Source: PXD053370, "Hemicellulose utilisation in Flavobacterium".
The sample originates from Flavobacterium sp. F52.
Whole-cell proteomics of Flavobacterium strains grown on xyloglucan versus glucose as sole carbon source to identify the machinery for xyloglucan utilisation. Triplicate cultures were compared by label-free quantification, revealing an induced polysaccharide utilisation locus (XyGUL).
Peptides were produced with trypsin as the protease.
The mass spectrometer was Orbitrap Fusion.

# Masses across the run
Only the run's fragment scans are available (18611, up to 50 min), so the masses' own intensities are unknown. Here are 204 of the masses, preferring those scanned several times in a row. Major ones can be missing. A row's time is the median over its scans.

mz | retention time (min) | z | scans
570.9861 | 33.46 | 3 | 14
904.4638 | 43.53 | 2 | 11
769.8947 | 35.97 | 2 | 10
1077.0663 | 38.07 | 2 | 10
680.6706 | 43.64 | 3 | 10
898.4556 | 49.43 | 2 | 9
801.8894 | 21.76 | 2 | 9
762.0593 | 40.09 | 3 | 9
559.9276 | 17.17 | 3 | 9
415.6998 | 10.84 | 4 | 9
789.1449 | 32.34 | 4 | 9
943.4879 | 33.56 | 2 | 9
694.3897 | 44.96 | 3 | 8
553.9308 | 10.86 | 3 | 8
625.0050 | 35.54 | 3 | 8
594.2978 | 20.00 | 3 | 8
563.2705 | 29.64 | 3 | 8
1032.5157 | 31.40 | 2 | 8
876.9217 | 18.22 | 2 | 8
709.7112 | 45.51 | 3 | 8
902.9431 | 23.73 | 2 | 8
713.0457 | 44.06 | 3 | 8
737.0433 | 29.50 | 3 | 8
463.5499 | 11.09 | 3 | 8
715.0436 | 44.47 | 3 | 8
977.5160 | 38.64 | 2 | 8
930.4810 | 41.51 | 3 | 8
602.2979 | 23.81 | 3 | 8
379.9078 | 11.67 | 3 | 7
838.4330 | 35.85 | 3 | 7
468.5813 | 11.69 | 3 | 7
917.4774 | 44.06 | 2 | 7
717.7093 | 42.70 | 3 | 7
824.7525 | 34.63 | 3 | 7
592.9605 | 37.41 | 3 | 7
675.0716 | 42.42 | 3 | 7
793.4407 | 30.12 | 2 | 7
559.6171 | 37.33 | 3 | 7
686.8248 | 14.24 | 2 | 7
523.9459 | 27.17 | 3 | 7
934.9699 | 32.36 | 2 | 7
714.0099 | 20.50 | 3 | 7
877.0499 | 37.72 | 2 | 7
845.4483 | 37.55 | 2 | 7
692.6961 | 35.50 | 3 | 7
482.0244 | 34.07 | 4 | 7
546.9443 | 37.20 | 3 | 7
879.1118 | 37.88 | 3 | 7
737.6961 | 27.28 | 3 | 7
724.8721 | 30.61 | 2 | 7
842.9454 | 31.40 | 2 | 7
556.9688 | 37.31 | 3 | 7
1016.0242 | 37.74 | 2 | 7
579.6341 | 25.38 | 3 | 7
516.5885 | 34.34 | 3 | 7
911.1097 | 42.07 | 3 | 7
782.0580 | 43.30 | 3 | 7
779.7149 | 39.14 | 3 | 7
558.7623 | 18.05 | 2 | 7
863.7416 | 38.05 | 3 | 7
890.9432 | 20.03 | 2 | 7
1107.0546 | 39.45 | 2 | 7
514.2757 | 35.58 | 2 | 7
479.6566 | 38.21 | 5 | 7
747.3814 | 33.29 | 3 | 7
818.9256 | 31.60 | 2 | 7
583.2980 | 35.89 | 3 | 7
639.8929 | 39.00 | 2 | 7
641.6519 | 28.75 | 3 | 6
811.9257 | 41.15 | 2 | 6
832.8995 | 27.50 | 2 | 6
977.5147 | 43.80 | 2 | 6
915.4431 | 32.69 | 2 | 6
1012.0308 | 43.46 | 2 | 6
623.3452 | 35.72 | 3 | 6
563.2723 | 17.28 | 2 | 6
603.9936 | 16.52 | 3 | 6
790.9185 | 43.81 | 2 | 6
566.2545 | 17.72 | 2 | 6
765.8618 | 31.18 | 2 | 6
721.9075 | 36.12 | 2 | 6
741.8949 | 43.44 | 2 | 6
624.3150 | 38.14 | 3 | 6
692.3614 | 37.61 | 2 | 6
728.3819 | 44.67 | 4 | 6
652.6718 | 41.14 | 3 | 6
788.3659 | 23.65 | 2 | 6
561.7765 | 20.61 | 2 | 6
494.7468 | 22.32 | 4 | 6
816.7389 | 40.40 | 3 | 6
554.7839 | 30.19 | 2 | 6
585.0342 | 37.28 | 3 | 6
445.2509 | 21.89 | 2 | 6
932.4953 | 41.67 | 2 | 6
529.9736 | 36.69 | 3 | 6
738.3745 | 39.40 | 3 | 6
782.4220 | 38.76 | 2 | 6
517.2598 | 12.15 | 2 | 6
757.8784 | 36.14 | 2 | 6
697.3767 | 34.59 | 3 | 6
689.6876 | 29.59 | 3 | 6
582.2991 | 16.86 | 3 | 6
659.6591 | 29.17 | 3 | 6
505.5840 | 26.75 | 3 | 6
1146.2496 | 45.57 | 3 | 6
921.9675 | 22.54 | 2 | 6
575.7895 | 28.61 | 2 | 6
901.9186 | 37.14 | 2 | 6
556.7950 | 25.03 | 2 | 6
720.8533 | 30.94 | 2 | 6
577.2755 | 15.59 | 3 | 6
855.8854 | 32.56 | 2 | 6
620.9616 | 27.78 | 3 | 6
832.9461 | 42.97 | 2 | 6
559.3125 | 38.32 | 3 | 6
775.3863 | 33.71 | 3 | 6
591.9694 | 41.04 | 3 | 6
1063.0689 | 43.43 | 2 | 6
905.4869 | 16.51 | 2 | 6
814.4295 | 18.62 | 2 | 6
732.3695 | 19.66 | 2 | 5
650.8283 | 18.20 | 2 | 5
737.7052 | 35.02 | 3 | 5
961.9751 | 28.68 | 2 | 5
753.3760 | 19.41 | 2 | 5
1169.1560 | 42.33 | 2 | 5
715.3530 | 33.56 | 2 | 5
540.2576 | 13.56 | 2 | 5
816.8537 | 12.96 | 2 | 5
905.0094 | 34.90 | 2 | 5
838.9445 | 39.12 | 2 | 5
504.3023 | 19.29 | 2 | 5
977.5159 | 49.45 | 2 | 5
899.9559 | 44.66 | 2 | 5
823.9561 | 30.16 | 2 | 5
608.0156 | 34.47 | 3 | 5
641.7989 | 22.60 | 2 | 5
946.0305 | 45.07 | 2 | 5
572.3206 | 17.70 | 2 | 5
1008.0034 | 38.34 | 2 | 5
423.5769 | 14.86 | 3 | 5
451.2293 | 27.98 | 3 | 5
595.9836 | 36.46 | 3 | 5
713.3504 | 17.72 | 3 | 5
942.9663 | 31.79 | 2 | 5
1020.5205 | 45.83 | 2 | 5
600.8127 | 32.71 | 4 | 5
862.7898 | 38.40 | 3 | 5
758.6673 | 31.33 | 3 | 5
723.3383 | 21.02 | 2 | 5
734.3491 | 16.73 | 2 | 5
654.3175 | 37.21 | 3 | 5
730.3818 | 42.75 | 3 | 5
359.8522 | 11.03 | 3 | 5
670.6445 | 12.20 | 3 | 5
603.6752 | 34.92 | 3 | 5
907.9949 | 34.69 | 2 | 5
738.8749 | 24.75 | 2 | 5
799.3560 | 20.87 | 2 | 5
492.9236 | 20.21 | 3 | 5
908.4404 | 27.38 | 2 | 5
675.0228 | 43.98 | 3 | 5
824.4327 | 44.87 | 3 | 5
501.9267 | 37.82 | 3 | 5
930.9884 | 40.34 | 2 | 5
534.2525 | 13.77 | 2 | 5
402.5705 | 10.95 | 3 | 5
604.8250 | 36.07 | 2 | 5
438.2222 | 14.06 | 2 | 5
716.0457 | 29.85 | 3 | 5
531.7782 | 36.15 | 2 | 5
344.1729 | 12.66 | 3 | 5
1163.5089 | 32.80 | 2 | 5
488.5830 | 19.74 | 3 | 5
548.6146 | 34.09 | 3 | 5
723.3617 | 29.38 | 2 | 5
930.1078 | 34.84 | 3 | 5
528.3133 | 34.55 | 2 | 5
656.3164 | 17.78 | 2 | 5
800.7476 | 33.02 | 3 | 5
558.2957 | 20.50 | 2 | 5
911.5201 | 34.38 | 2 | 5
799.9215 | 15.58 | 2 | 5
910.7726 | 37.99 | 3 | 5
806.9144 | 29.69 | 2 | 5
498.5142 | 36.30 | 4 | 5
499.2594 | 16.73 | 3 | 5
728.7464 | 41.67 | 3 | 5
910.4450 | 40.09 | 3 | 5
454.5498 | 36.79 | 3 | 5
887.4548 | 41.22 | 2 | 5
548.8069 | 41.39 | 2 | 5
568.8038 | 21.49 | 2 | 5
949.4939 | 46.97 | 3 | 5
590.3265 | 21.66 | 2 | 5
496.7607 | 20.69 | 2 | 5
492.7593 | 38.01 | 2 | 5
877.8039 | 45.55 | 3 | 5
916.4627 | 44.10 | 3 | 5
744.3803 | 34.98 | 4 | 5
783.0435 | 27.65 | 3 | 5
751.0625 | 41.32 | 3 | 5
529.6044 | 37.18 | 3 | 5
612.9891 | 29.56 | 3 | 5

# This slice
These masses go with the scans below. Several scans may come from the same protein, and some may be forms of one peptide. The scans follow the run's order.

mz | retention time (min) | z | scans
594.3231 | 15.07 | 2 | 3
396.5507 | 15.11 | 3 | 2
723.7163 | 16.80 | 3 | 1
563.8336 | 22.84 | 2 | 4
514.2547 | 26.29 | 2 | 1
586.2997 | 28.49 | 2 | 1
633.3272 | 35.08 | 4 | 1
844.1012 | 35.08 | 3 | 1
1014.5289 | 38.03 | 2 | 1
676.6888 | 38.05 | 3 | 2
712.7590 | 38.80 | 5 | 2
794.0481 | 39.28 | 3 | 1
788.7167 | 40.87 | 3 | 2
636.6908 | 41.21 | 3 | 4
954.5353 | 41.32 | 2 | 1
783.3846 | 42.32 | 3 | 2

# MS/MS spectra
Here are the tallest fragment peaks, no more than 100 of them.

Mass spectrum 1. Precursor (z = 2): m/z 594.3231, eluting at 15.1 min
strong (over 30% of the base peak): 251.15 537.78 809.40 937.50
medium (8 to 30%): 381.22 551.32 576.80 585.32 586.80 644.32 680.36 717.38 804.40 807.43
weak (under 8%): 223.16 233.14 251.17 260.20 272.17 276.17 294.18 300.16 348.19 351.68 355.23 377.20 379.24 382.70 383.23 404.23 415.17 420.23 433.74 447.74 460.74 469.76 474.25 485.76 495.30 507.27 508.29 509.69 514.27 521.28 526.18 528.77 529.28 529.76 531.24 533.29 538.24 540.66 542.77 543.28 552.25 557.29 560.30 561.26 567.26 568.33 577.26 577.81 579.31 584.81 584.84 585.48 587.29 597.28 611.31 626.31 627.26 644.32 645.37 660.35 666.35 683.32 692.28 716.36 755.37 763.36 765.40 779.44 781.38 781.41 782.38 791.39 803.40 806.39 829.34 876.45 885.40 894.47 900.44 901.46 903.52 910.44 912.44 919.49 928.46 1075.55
Possible peptides:
1. LHKEEGLSFK	99%
Annotation: 223.16 = a2; 233.14 = b2-H2O; 251.15 = b2; 276.17 = y2-H2O; 294.18 = y2; 300.16 = internal EGL; 348.19 = internal LSF; 379.24 = b3; 381.22 = y3; 404.23 = b7++; 447.74 = b8++; 460.74 = y8-NH3++; 508.29 = b4; 521.28 = b9++; 528.77 = y9-H2O++; 537.78 = y9++; 551.32 = y5; 585.32 = p-H2O++; 680.36 = y6; 791.39 = y7-H2O; 807.43 = b7; 809.40 = y7; 876.45 = b8-H2O; 894.47 = b8; 919.49 = y8-H2O; 937.50 = y8

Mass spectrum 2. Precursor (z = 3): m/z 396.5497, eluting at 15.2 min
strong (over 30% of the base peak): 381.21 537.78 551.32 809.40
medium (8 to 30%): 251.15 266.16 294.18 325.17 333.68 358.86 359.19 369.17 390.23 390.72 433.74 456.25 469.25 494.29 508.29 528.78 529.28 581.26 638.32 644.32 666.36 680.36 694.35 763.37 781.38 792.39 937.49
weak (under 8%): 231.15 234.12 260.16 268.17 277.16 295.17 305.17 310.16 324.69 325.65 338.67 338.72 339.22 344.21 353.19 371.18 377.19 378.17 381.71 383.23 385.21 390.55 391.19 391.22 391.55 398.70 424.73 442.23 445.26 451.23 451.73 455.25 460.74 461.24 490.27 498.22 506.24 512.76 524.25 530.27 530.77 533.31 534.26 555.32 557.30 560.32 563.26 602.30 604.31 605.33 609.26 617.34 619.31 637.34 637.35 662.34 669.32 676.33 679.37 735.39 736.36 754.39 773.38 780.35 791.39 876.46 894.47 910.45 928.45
The same neutral mass as scan 1, in a different charge state and at about the same time. Shared peaks include scan 1's b8, y2, y3, y5, y6, y7, y8 and y9++.
Possible peptides:
1. LHKEEGLSFK	99%
Annotation: 251.15 = b2; 277.16 = y2-NH3; 294.18 = y2; 310.16 = b5-H2O++; 338.67 = b6-H2O++; 358.86 = y9+++; 359.19 = y9+++ 13C; 381.21 = y3; 390.55 = p-H2O+++; 460.74 = y8-NH3++; 469.25 = y8++; 494.29 = y4; 508.29 = b4; 512.76 = b9-NH3++; 524.25 = internal HKEE; 528.78 = y9-H2O++; 533.31 = y5-H2O; 537.78 = y9++; 551.32 = y5; 619.31 = b5-H2O; 637.34 = b5; 662.34 = y6-H2O; 666.36 = a6; 676.33 = b6-H2O; 680.36 = y6; 694.35 = b6; 791.39 = y7-H2O; 809.40 = y7; 876.46 = b8-H2O; 894.47 = b8; 937.49 = y8

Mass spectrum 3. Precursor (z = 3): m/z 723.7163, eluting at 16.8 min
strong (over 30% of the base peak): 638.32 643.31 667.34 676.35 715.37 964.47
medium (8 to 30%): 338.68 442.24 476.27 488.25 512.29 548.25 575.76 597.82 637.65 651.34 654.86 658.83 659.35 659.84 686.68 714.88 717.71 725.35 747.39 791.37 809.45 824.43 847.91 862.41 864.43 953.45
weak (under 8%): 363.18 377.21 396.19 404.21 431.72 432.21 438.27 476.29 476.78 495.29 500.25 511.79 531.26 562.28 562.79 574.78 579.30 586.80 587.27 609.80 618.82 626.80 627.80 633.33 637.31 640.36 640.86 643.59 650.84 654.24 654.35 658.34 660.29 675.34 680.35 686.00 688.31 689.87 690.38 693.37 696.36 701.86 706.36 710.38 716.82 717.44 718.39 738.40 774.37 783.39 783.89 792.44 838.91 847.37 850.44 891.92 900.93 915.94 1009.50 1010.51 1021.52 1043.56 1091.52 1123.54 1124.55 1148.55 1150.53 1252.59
Possible peptides:
1. IKPHQIYAAGDLADPHGTHK	90%
Annotation: 338.68 = y6++; 363.18 = internal PHQ; 396.19 = y7++; 431.72 = y8++; 442.24 = y4; 476.27 = b8++; 476.29 = b4; 488.25 = y9++; 511.79 = b9++; 562.28 = y5-NH3; 579.30 = y5; 597.82 = b11++; 609.80 = y12++; 643.31 = y18+++; 654.35 = b12++; 654.86 = b12++ 13C; 658.34 = y6-H2O; 676.35 = y6; 689.87 = b13++; 717.44 = b6; 717.71 = p-H2O+++; 738.40 = b14-H2O++; 747.39 = b14++; 774.37 = y15-H2O++; 783.39 = y15++; 783.89 = y15++ 13C; 791.37 = y7; 838.91 = y16-NH3++; 862.41 = y8; 864.43 = b16++; 915.94 = y17++; 964.47 = y18++
Likely co-fragmented peptide: IPLNGQSVPHEQK, charge 2, m/z 723.89; its peaks: 404.21 = y3; 438.27 = b4; 495.29 = b5; 638.32 = y5; 710.38 = b7; 809.45 = b8; 824.43 = y7; 1009.50 = y9; 1043.56 = b10; 1123.54 = y10

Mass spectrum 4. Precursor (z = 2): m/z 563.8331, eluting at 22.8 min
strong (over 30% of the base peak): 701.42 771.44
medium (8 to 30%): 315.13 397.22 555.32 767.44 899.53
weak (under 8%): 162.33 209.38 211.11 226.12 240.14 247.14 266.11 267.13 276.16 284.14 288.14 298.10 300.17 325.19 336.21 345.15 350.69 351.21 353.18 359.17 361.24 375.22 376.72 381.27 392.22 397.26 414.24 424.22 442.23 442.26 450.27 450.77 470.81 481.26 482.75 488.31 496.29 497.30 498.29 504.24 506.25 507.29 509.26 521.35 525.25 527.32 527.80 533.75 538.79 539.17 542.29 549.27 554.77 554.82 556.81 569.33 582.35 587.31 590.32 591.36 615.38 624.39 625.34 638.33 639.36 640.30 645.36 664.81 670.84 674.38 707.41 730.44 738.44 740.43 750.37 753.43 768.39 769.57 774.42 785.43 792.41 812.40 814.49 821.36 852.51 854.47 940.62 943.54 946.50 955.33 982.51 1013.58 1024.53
Possible peptides:
1. INKPWLVEK	99%
Annotation: 211.11 = b2-NH3; 276.16 = y2; 375.22 = y3; 376.72 = b6++; 397.22 = internal PWL; 450.27 = y7++; 488.31 = y4; 496.29 = internal PWLV; 498.29 = y8-H2O++; 507.29 = y8++; 554.82 = p-H2O++; 555.32 = p-NH3++; 639.36 = b5; 674.38 = y5; 753.43 = y6-H2O; 771.44 = y6; 899.53 = y7; 1013.58 = y8

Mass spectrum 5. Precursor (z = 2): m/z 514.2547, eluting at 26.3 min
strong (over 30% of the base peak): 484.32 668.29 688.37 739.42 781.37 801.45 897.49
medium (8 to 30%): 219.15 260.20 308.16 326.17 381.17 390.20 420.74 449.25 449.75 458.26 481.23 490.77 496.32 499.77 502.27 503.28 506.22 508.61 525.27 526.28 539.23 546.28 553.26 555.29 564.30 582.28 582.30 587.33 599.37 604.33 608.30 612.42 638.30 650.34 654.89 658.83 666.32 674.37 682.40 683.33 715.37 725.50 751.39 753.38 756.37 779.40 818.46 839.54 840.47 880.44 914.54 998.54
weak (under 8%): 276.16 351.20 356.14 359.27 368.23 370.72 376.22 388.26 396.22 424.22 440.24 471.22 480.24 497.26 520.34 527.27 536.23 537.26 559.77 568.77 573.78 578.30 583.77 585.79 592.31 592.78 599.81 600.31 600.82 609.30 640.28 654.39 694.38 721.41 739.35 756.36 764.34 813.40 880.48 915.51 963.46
Possible peptides:
1. FVIDYNEK	99%
Annotation: 276.16 = y2; 390.20 = y3; 536.23 = y4-NH3; 553.26 = y4; 668.29 = y5; 764.34 = y6-NH3; 781.37 = y6; 880.44 = y7
Likely co-fragmented peptide: QLTAETGTGWHVIK, charge 3, m/z 514.27; its peaks: 260.20 = y2; 359.27 = y3; 496.32 = y4; 682.40 = y5; 739.42 = y6; 840.47 = y7; 897.49 = y8; 998.54 = y9

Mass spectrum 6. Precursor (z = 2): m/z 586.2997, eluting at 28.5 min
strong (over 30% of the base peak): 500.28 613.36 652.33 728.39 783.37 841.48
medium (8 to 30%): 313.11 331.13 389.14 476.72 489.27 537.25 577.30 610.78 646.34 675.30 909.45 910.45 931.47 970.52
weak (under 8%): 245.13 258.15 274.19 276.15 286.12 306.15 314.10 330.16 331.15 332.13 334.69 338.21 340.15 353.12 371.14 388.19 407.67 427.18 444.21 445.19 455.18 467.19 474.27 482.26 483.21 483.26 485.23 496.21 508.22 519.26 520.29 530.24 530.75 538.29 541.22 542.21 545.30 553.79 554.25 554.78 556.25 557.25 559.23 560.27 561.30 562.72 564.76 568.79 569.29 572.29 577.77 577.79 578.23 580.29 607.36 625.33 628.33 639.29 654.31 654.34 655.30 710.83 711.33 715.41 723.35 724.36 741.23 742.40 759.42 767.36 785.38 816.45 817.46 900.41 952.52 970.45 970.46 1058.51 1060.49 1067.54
Possible peptides:
1. NSEIDIPEVR	99%
Annotation: 274.19 = y2; 313.11 = b3-H2O; 314.10 = b3-NH3; 330.16 = internal SEI; 331.13 = b3; 427.18 = b4-NH3; 444.21 = b4; 445.19 = internal SEID; 483.26 = y4-NH3; 500.28 = y4; 541.22 = b5-H2O; 542.21 = b5-NH3; 559.23 = b5; 577.30 = p-H2O++; 577.79 = p-NH3++; 613.36 = y5; 654.31 = b6-H2O; 728.39 = y6; 841.48 = y7; 970.52 = y8

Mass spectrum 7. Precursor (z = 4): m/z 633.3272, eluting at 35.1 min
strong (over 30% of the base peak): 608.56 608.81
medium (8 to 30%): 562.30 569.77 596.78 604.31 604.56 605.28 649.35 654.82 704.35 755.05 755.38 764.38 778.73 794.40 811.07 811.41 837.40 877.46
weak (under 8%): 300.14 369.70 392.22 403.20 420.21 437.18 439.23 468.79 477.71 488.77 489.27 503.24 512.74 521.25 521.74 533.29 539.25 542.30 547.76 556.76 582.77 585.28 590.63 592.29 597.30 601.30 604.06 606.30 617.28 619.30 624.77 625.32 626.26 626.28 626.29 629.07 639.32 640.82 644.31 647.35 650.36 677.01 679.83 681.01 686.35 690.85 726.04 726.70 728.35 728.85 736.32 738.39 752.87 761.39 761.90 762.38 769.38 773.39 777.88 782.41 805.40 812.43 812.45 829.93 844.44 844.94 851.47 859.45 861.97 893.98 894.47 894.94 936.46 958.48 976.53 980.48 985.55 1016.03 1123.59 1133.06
Possible peptides:
1. VPASFLQEHNNAVFVLDKEASSK	99%
Annotation: 392.22 = y4; 403.20 = internal PASF; 437.18 = internal HNNA; 439.23 = y8++; 488.77 = y9++; 503.24 = y5-H2O; 521.25 = y5; 562.30 = y10++; 608.56 = y22++++; 608.81 = y22++++ 13C; 619.30 = b11++; 629.07 = p-NH3++++; 639.32 = y17+++; 647.35 = y12++; 649.35 = y6; 654.82 = b12++; 677.01 = y18+++; 704.35 = b13++; 726.04 = y19+++; 752.87 = y14-NH3++; 755.05 = y20+++; 755.38 = y20+++ 13C; 761.39 = y14++; 764.38 = y7; 769.38 = b14-NH3++; 777.88 = b14++; 778.73 = y21+++; 811.07 = y22+++; 811.41 = y22+++ 13C; 829.93 = y15++; 859.45 = y8-H2O; 877.46 = y8; 958.48 = y17++; 976.53 = y9; 1123.59 = y10

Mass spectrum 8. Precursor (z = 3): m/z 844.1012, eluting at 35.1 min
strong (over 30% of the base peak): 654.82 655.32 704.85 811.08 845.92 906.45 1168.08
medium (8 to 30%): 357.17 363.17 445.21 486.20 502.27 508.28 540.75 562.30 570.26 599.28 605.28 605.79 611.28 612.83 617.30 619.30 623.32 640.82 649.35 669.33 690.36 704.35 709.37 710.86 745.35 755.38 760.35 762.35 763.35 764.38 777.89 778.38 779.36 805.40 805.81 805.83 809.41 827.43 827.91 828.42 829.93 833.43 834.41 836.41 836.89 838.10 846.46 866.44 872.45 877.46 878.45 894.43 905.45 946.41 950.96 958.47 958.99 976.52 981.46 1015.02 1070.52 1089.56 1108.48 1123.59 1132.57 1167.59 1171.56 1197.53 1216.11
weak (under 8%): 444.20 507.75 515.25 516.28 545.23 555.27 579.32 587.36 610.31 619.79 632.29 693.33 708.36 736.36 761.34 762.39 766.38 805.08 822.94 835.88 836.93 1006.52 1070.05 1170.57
The same neutral mass as scan 7, at another charge and at about the same time. Shared peaks include scan 7's y7, y8, y9, y10, y10++, y15++, y17++ and y22+++.
Possible peptides:
1. VPASFLQEHNNAVFVLDKEASSK	99%
Annotation: 444.20 = internal DKEA; 502.27 = b5; 516.28 = internal PASFL; 562.30 = y10++; 619.30 = b11++; 649.35 = y6; 654.82 = b12++; 655.32 = b12++ 13C; 704.35 = b13++; 704.85 = b13++ 13C; 764.38 = y7; 777.89 = b14++; 811.08 = y22+++; 827.43 = b15++; 829.93 = y15++; 838.10 = p-H2O+++; 872.45 = b8; 877.46 = y8; 958.47 = y17++; 976.52 = y9; 1006.52 = y18-NH3++; 1015.02 = y18++; 1070.05 = b19++; 1123.59 = y10; 1167.59 = y21++; 1168.08 = y21++ 13C; 1216.11 = y22++
Likely co-fragmented peptide: MAGIYHNSAYIIDTDGTEAGLYR, charge 3, m/z 844.40; its peaks: 508.28 = y4; 579.32 = y5; 809.41 = y7; 866.44 = y8; 981.46 = y9; 1108.48 = b10; 1197.53 = y11

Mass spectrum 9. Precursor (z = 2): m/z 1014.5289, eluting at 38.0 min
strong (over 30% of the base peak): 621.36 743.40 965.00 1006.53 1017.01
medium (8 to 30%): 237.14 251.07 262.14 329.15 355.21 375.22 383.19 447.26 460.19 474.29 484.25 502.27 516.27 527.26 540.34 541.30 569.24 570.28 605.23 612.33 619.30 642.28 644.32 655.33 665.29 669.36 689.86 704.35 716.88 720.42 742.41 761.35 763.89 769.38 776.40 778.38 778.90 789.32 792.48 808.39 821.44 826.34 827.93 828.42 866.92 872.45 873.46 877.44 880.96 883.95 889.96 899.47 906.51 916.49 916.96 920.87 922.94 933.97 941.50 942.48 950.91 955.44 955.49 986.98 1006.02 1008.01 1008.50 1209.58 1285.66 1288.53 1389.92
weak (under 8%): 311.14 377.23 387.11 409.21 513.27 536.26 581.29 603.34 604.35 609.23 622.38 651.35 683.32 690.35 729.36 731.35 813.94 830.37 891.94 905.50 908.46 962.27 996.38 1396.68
Relative to scan 7, the neutral mass is about 502.24 Da lighter. Recurring here: that scan's b11++ and b13++. Shifted by that mass: scan 7's y7 to 262.14 (y2 here), y8 to 375.22 (y3 here), y9 to 474.29 (y4 here), y10 to 621.36 (y5 here).
Possible peptides:
1. VPASFLQEHNNAVFVLDK	99%
Annotation: 262.14 = y2; 375.22 = y3; 474.29 = y4; 484.25 = b5-H2O; 502.27 = b5; 603.34 = y5-H2O; 619.30 = b11++; 621.36 = y5; 704.35 = b13++; 720.42 = y6; 743.40 = b7; 769.38 = b14-NH3++; 828.42 = y14-H2O++; 872.45 = b8; 880.96 = y15++; 883.95 = b16++; 905.50 = y8; 916.49 = y16++; 965.00 = y17++; 1006.02 = p-NH3++; 1285.66 = y11; 1396.68 = y12-NH3

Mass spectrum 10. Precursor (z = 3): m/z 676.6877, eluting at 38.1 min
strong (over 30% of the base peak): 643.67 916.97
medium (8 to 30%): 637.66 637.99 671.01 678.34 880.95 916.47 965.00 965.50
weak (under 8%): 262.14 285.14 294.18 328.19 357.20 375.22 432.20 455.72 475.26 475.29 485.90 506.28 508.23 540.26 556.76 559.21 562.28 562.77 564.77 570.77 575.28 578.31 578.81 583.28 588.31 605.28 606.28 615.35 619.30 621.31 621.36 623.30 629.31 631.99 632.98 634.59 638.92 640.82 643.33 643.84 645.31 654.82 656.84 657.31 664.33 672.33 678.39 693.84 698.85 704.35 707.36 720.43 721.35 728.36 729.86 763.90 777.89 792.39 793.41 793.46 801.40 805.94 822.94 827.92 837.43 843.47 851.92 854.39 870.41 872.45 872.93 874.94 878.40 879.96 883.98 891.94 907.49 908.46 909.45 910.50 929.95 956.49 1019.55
The same neutral mass as scan 9, in a different charge state and at about the same time. Recurring here: scan 9's b13++, y2, y3, y5, y6, y15++, y16++ and y17++.
Possible peptides:
1. VPASFLQEHNNAVFVLDK	99%
Annotation: 262.14 = y2; 328.19 = internal VLD; 375.22 = y3; 562.28 = b10++; 578.81 = y10++; 615.35 = b6; 619.30 = b11++; 621.36 = y5; 643.33 = y11++; 643.67 = y17+++; 654.82 = b12++; 671.01 = p-NH3+++; 698.85 = y12-NH3++; 704.35 = b13++; 707.36 = y12++; 720.43 = y6; 763.90 = y13++; 777.89 = b14++; 837.43 = y14++; 872.45 = b8; 880.95 = y15++; 916.47 = y16++; 916.97 = y16++ 13C; 956.49 = y17-NH3++; 965.00 = y17++; 965.50 = y17++ 13C; 1019.55 = y9

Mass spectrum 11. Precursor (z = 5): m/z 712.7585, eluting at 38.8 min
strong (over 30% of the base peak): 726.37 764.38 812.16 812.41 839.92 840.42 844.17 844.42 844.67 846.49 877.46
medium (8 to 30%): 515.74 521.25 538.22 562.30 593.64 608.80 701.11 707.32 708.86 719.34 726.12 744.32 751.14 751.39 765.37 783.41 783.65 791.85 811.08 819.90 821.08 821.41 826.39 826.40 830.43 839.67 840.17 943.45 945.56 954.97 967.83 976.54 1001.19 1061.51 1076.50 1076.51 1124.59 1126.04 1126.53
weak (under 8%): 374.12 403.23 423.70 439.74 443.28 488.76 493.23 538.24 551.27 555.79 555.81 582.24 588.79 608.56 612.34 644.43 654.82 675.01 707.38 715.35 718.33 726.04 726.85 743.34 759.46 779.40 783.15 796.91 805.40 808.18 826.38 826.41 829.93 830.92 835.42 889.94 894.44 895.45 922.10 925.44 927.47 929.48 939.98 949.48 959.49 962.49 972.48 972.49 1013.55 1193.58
Relative to scan 8, this peptide measures about 1029.47 Da heavier. The peaks in common include that scan's y7, y8, y9, y10++, y15++ and y22+++.
Possible peptides:
1. SVEDEVTNRVPASFLQEHNNAVFVLDKEASSK	90%
Annotation: 488.76 = y9++; 515.74 = b9++; 521.25 = y5; 562.30 = y10++; 718.33 = b19+++; 726.04 = y19+++; 764.38 = y7; 811.08 = y22+++; 821.41 = y15-NH3++; 829.93 = y15++; 830.43 = y15++ 13C; 877.46 = y8; 894.44 = y16++; 949.48 = y17-H2O++; 959.49 = y9-NH3; 967.83 = y26+++; 976.54 = y9

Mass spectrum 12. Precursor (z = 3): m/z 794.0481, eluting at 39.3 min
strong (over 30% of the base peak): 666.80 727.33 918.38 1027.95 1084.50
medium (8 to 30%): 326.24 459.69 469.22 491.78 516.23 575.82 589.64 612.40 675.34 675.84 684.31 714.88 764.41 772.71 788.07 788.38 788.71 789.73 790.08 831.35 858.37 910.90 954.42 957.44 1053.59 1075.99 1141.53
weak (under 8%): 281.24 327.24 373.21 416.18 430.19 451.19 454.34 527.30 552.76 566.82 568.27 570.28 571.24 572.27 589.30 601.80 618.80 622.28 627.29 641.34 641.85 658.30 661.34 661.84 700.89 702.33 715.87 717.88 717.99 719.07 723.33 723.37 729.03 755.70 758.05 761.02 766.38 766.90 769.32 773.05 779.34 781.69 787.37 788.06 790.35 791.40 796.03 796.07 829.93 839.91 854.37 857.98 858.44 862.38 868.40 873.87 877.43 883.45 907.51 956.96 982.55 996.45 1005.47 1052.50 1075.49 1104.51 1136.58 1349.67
Possible peptides:
1. VLIFSPHPDDDIISM(ox)GGTFM(ox)R	99%
Annotation: 326.24 = b3; 459.69 = y8++; 469.22 = y3; 516.23 = y9++; 618.80 = b11++; 627.29 = y5; 675.34 = b12++; 684.31 = y6; 723.33 = y19+++; 761.02 = y20+++; 772.71 = p-CH4SO+++; 831.35 = y7; 839.91 = b15-H2O++; 862.38 = y15++; 877.43 = b16++; 910.90 = y16++; 918.38 = y8; 954.42 = y17++; 1027.95 = y18++; 1052.50 = y19-CH4SO++; 1075.49 = y19-H2O++; 1075.99 = y19-H2O++ 13C; 1084.50 = y19++; 1349.67 = b12

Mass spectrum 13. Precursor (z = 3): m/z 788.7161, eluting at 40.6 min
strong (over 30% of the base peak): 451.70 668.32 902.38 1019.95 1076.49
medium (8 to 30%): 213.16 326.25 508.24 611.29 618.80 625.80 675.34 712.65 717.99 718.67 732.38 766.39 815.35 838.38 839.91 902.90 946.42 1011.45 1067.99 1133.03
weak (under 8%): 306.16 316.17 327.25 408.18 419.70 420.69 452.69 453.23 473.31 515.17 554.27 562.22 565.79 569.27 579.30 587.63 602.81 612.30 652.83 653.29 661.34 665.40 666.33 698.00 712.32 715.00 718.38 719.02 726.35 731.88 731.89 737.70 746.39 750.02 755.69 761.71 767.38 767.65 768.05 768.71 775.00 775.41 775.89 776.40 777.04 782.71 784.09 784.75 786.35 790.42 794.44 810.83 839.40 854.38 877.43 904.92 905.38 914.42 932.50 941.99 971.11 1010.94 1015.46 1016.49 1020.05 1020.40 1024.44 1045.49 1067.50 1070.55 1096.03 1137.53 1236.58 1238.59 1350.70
Relative to scan 12, the neutral mass is about 16.00 Da lighter. The peaks in common include that scan's b3, b11++, b12++ and b16++. Moved by the same mass: scan 12's y3 to 453.23, y5 to 611.29, y6 to 668.32, y7 to 815.35, y8 to 902.38.
Possible peptides:
1. VLIFSPHPDDDIISM(ox)GGTFMR	99%
Annotation: 213.16 = b2; 306.16 = y2; 326.25 = b3; 408.18 = y7++; 419.70 = y8-CH4SO++; 451.70 = y8++; 453.23 = y3; 473.31 = b4; 508.24 = y9++; 554.27 = y4; 611.29 = y5; 618.80 = b11++; 666.33 = b12-H2O++; 668.32 = y6; 675.34 = b12++; 717.99 = y19+++; 731.88 = b13++; 755.69 = y20+++; 766.39 = b14-H2O++; 767.38 = p-CH4SO+++; 782.71 = p-H2O+++; 815.35 = y7; 838.38 = y8-CH4SO; 839.91 = b15-H2O++; 854.38 = y15++; 877.43 = b16++; 902.38 = y8; 902.90 = y16++; 914.42 = y17-CH4SO++; 946.42 = y17++; 1010.94 = y18-H2O++; 1011.45 = y18-NH3++; 1015.46 = y9; 1019.95 = y18++; 1067.99 = y19-NH3++; 1076.49 = y19++; 1133.03 = y20++; 1236.58 = b11

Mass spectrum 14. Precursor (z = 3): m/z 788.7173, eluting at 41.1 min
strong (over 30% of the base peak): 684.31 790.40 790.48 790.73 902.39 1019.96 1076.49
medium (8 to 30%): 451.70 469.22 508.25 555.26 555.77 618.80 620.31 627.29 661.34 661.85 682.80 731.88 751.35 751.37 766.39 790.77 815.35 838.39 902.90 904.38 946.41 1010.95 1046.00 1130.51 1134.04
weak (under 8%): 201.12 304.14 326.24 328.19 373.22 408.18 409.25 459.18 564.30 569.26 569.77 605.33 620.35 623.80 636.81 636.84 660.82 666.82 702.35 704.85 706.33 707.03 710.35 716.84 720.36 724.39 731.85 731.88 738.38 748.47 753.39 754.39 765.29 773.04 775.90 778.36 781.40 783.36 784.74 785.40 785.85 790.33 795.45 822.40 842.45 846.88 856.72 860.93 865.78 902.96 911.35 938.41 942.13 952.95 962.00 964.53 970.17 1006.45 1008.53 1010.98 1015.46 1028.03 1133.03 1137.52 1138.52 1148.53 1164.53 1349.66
Same precursor as scan 13. A modification may sit on another residue here, which would move the fragments between the two sites. The peaks in common include that scan's y8++, y9, y9++, y16++, y17++, y18++, y19++ and y20++.
Possible peptides:
1. VLIFSPHPDDDIISMGGTFM(ox)R	99%
Annotation: 304.14 = y2-H2O; 326.24 = b3; 408.18 = y7++; 451.70 = y8++; 469.22 = y3; 508.25 = y9++; 555.77 = y10-H2O++; 618.80 = b11++; 620.31 = y6-CH4SO; 627.29 = y5; 684.31 = y6; 731.88 = b13++; 751.35 = y7-CH4SO; 766.39 = b14-H2O++; 785.85 = y14++; 815.35 = y7; 838.39 = y8-CH4SO; 902.39 = y8; 902.90 = y16++; 946.41 = y17++; 1010.95 = y18-H2O++; 1015.46 = y9; 1019.96 = y18++; 1076.49 = y19++; 1133.03 = y20++; 1349.66 = b12

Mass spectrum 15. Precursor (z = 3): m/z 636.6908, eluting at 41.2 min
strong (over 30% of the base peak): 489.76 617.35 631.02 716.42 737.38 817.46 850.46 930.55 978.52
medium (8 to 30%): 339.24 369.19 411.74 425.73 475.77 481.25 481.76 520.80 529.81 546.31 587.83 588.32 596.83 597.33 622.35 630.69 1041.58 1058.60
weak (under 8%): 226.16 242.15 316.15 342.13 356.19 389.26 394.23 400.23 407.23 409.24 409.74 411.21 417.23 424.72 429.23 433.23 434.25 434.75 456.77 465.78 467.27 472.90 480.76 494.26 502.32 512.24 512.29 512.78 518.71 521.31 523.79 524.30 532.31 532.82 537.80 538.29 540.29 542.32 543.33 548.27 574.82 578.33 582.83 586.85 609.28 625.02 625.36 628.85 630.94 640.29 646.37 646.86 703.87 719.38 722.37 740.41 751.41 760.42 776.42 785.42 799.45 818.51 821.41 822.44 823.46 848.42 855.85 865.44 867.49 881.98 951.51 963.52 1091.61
Possible peptides:
1. KPIGPEDIQLTVDLIEK	99%
Annotation: 226.16 = b2; 316.15 = internal TVD; 339.24 = b3; 342.13 = internal PED; 369.19 = b7++; 400.23 = y7-H2O++; 409.24 = y7++; 409.74 = y7++ 13C; 425.73 = b8++; 429.23 = internal LTVD; 456.77 = y8-H2O++; 465.78 = y8++; 480.76 = b9-H2O++; 481.25 = b9-NH3++; 489.76 = b9++; 502.32 = y4; 520.80 = y9-H2O++; 529.81 = y9++; 537.80 = b10-NH3++; 546.31 = b10++; 587.83 = b11-H2O++; 588.32 = b11-NH3++; 596.83 = b11++; 597.33 = b11++ 13C; 609.28 = internal PIGPED; 617.35 = y5; 622.35 = b6; 630.69 = p-H2O+++; 631.02 = p-NH3+++; 646.37 = b12++; 703.87 = b13++; 716.42 = y6; 719.38 = b7-H2O; 737.38 = b7; 751.41 = b14-H2O++; 760.42 = b14++; 776.42 = y14-H2O++; 785.42 = y14++; 799.45 = y7-H2O; 817.46 = y7; 850.46 = b8; 881.98 = y16-NH3++; 930.55 = y8; 978.52 = b9; 1041.58 = y9-NH3; 1058.60 = y9; 1091.61 = b10

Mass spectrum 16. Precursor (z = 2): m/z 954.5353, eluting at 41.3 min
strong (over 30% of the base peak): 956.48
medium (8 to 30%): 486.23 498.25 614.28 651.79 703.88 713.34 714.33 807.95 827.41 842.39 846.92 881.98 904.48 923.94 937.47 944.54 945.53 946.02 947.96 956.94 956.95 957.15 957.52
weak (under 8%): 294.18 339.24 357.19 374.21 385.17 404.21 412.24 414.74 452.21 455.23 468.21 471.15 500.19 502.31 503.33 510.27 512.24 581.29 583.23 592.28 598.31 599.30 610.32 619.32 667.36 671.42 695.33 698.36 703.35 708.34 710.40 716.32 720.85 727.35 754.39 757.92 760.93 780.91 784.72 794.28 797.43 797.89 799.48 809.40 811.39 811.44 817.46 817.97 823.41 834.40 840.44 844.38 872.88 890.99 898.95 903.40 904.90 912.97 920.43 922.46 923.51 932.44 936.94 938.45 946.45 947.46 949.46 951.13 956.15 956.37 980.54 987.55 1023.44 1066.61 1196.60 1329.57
The same neutral mass as scan 15, at another charge and at about the same time. Recurring here: that scan's b3, b13++, y4 and y7.
Possible peptides:
1. KPIGPEDIQLTVDLIEK	60%
2. something unlisted	40%
Annotation: 339.24 = b3; 502.31 = y4; 703.88 = b13++; 807.95 = b15-H2O++; 817.46 = y7; 881.98 = y16-NH3++; 945.53 = p-H2O++; 946.02 = p-NH3++

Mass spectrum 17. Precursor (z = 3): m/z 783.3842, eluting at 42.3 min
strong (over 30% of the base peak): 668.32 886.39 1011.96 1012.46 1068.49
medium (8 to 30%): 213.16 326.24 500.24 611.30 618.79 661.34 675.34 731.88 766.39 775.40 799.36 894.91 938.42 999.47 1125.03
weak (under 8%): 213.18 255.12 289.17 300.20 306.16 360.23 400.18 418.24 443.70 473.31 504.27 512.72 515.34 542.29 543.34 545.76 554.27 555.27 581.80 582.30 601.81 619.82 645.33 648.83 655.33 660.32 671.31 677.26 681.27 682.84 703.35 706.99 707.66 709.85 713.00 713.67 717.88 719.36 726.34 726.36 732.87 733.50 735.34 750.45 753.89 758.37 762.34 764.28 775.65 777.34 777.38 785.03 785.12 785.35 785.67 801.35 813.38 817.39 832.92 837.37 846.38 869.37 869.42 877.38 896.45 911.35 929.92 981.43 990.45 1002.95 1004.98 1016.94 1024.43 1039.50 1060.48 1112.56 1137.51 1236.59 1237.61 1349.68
Relative to scan 13, this peptide measures about 16.00 Da lighter. Recurring here: that scan's b11, b11++, b12++, b13++, y2, y4, y5 and y6. Moved by the same mass, divided by the ion's charge: scan 13's b16++ to 869.42, y7 to 799.36, y7++ to 400.18, y8 to 886.39, y8++ to 443.70.
Possible peptides:
1. VLIFSPHPDDDIISMGGTFMR	99%
Annotation: 213.16 = b2; 306.16 = y2; 326.24 = b3; 400.18 = y7++; 443.70 = y8++; 473.31 = b4; 500.24 = y9++; 554.27 = y4; 611.30 = y5; 618.79 = b11++; 668.32 = y6; 675.34 = b12++; 731.88 = b13++; 766.39 = b14-H2O++; 775.40 = b14++; 777.38 = p-H2O+++; 799.36 = y7; 837.37 = y15-H2O++; 846.38 = y15++; 869.37 = y8-NH3; 869.42 = b16++; 886.39 = y8; 894.91 = y16++; 929.92 = y17-NH3++; 938.42 = y17++; 999.47 = y9; 1002.95 = y18-H2O++; 1011.96 = y18++; 1012.46 = y18++ 13C; 1068.49 = y19++; 1112.56 = y10; 1125.03 = y20++; 1236.59 = b11; 1237.61 = b11 13C; 1349.68 = b12

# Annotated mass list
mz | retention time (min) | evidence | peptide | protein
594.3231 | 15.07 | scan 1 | LHKEEGLSFK | Glucosamine-6-phosphate deaminase (A0A444VV10)
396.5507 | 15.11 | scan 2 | LHKEEGLSFK | Glucosamine-6-phosphate deaminase (A0A444VV10)
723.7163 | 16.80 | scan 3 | IKPHQIYAAGDLADPHGTHK | Glucosamine-6-phosphate deaminase (A0A444VV10)
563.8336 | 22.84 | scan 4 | INKPWLVEK | Glucosamine-6-phosphate deaminase (A0A444VV10)
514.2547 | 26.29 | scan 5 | FVIDYNEK | Glucosamine-6-phosphate deaminase (A0A444VV10)
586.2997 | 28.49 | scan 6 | NSEIDIPEVR | Glucosamine-6-phosphate deaminase (A0A444VV10)
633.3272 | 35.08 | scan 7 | VPASFLQEHNNAVFVLDKEASSK | Glucosamine-6-phosphate deaminase (A0A444VV10)
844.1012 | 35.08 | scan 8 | VPASFLQEHNNAVFVLDKEASSK | Glucosamine-6-phosphate deaminase (A0A444VV10)
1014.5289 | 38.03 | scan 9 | VPASFLQEHNNAVFVLDK | Glucosamine-6-phosphate deaminase (A0A444VV10)
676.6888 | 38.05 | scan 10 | VPASFLQEHNNAVFVLDK | Glucosamine-6-phosphate deaminase (A0A444VV10)
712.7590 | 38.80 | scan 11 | SVEDEVTNRVPASFLQEHNNAVFVLDKEASSK | Glucosamine-6-phosphate deaminase (A0A444VV10)
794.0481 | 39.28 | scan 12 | VLIFSPHPDDDIISM(ox)GGTFM(ox)R | Glucosamine-6-phosphate deaminase (A0A444VV10)
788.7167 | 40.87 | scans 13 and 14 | VLIFSPHPDDDIISMGGTFM(ox)R | Glucosamine-6-phosphate deaminase (A0A444VV10)
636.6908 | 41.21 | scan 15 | KPIGPEDIQLTVDLIEK | Glucosamine-6-phosphate deaminase (A0A444VV10)
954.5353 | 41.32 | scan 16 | KPIGPEDIQLTVDLIEK (uncertain) | Glucosamine-6-phosphate deaminase (A0A444VV10), if the peptide is right
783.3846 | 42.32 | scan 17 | VLIFSPHPDDDIISMGGTFMR | Glucosamine-6-phosphate deaminase (A0A444VV10)

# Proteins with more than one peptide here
- Scans 1, 2, 3, 4, 5, 6, 7, 8, 9, 10, 11, 12, 13, 14, 15 and 17: 10 peptides of Glucosamine-6-phosphate deaminase (NU08_3673, A0A444VV10, Flavobacterium anhuiense). These scans cover residues 72-81, 233-264, 268-276, 363-383, 414-421, 445-454 and 495-531 of its 642 residues. Scan 16 may belong here too.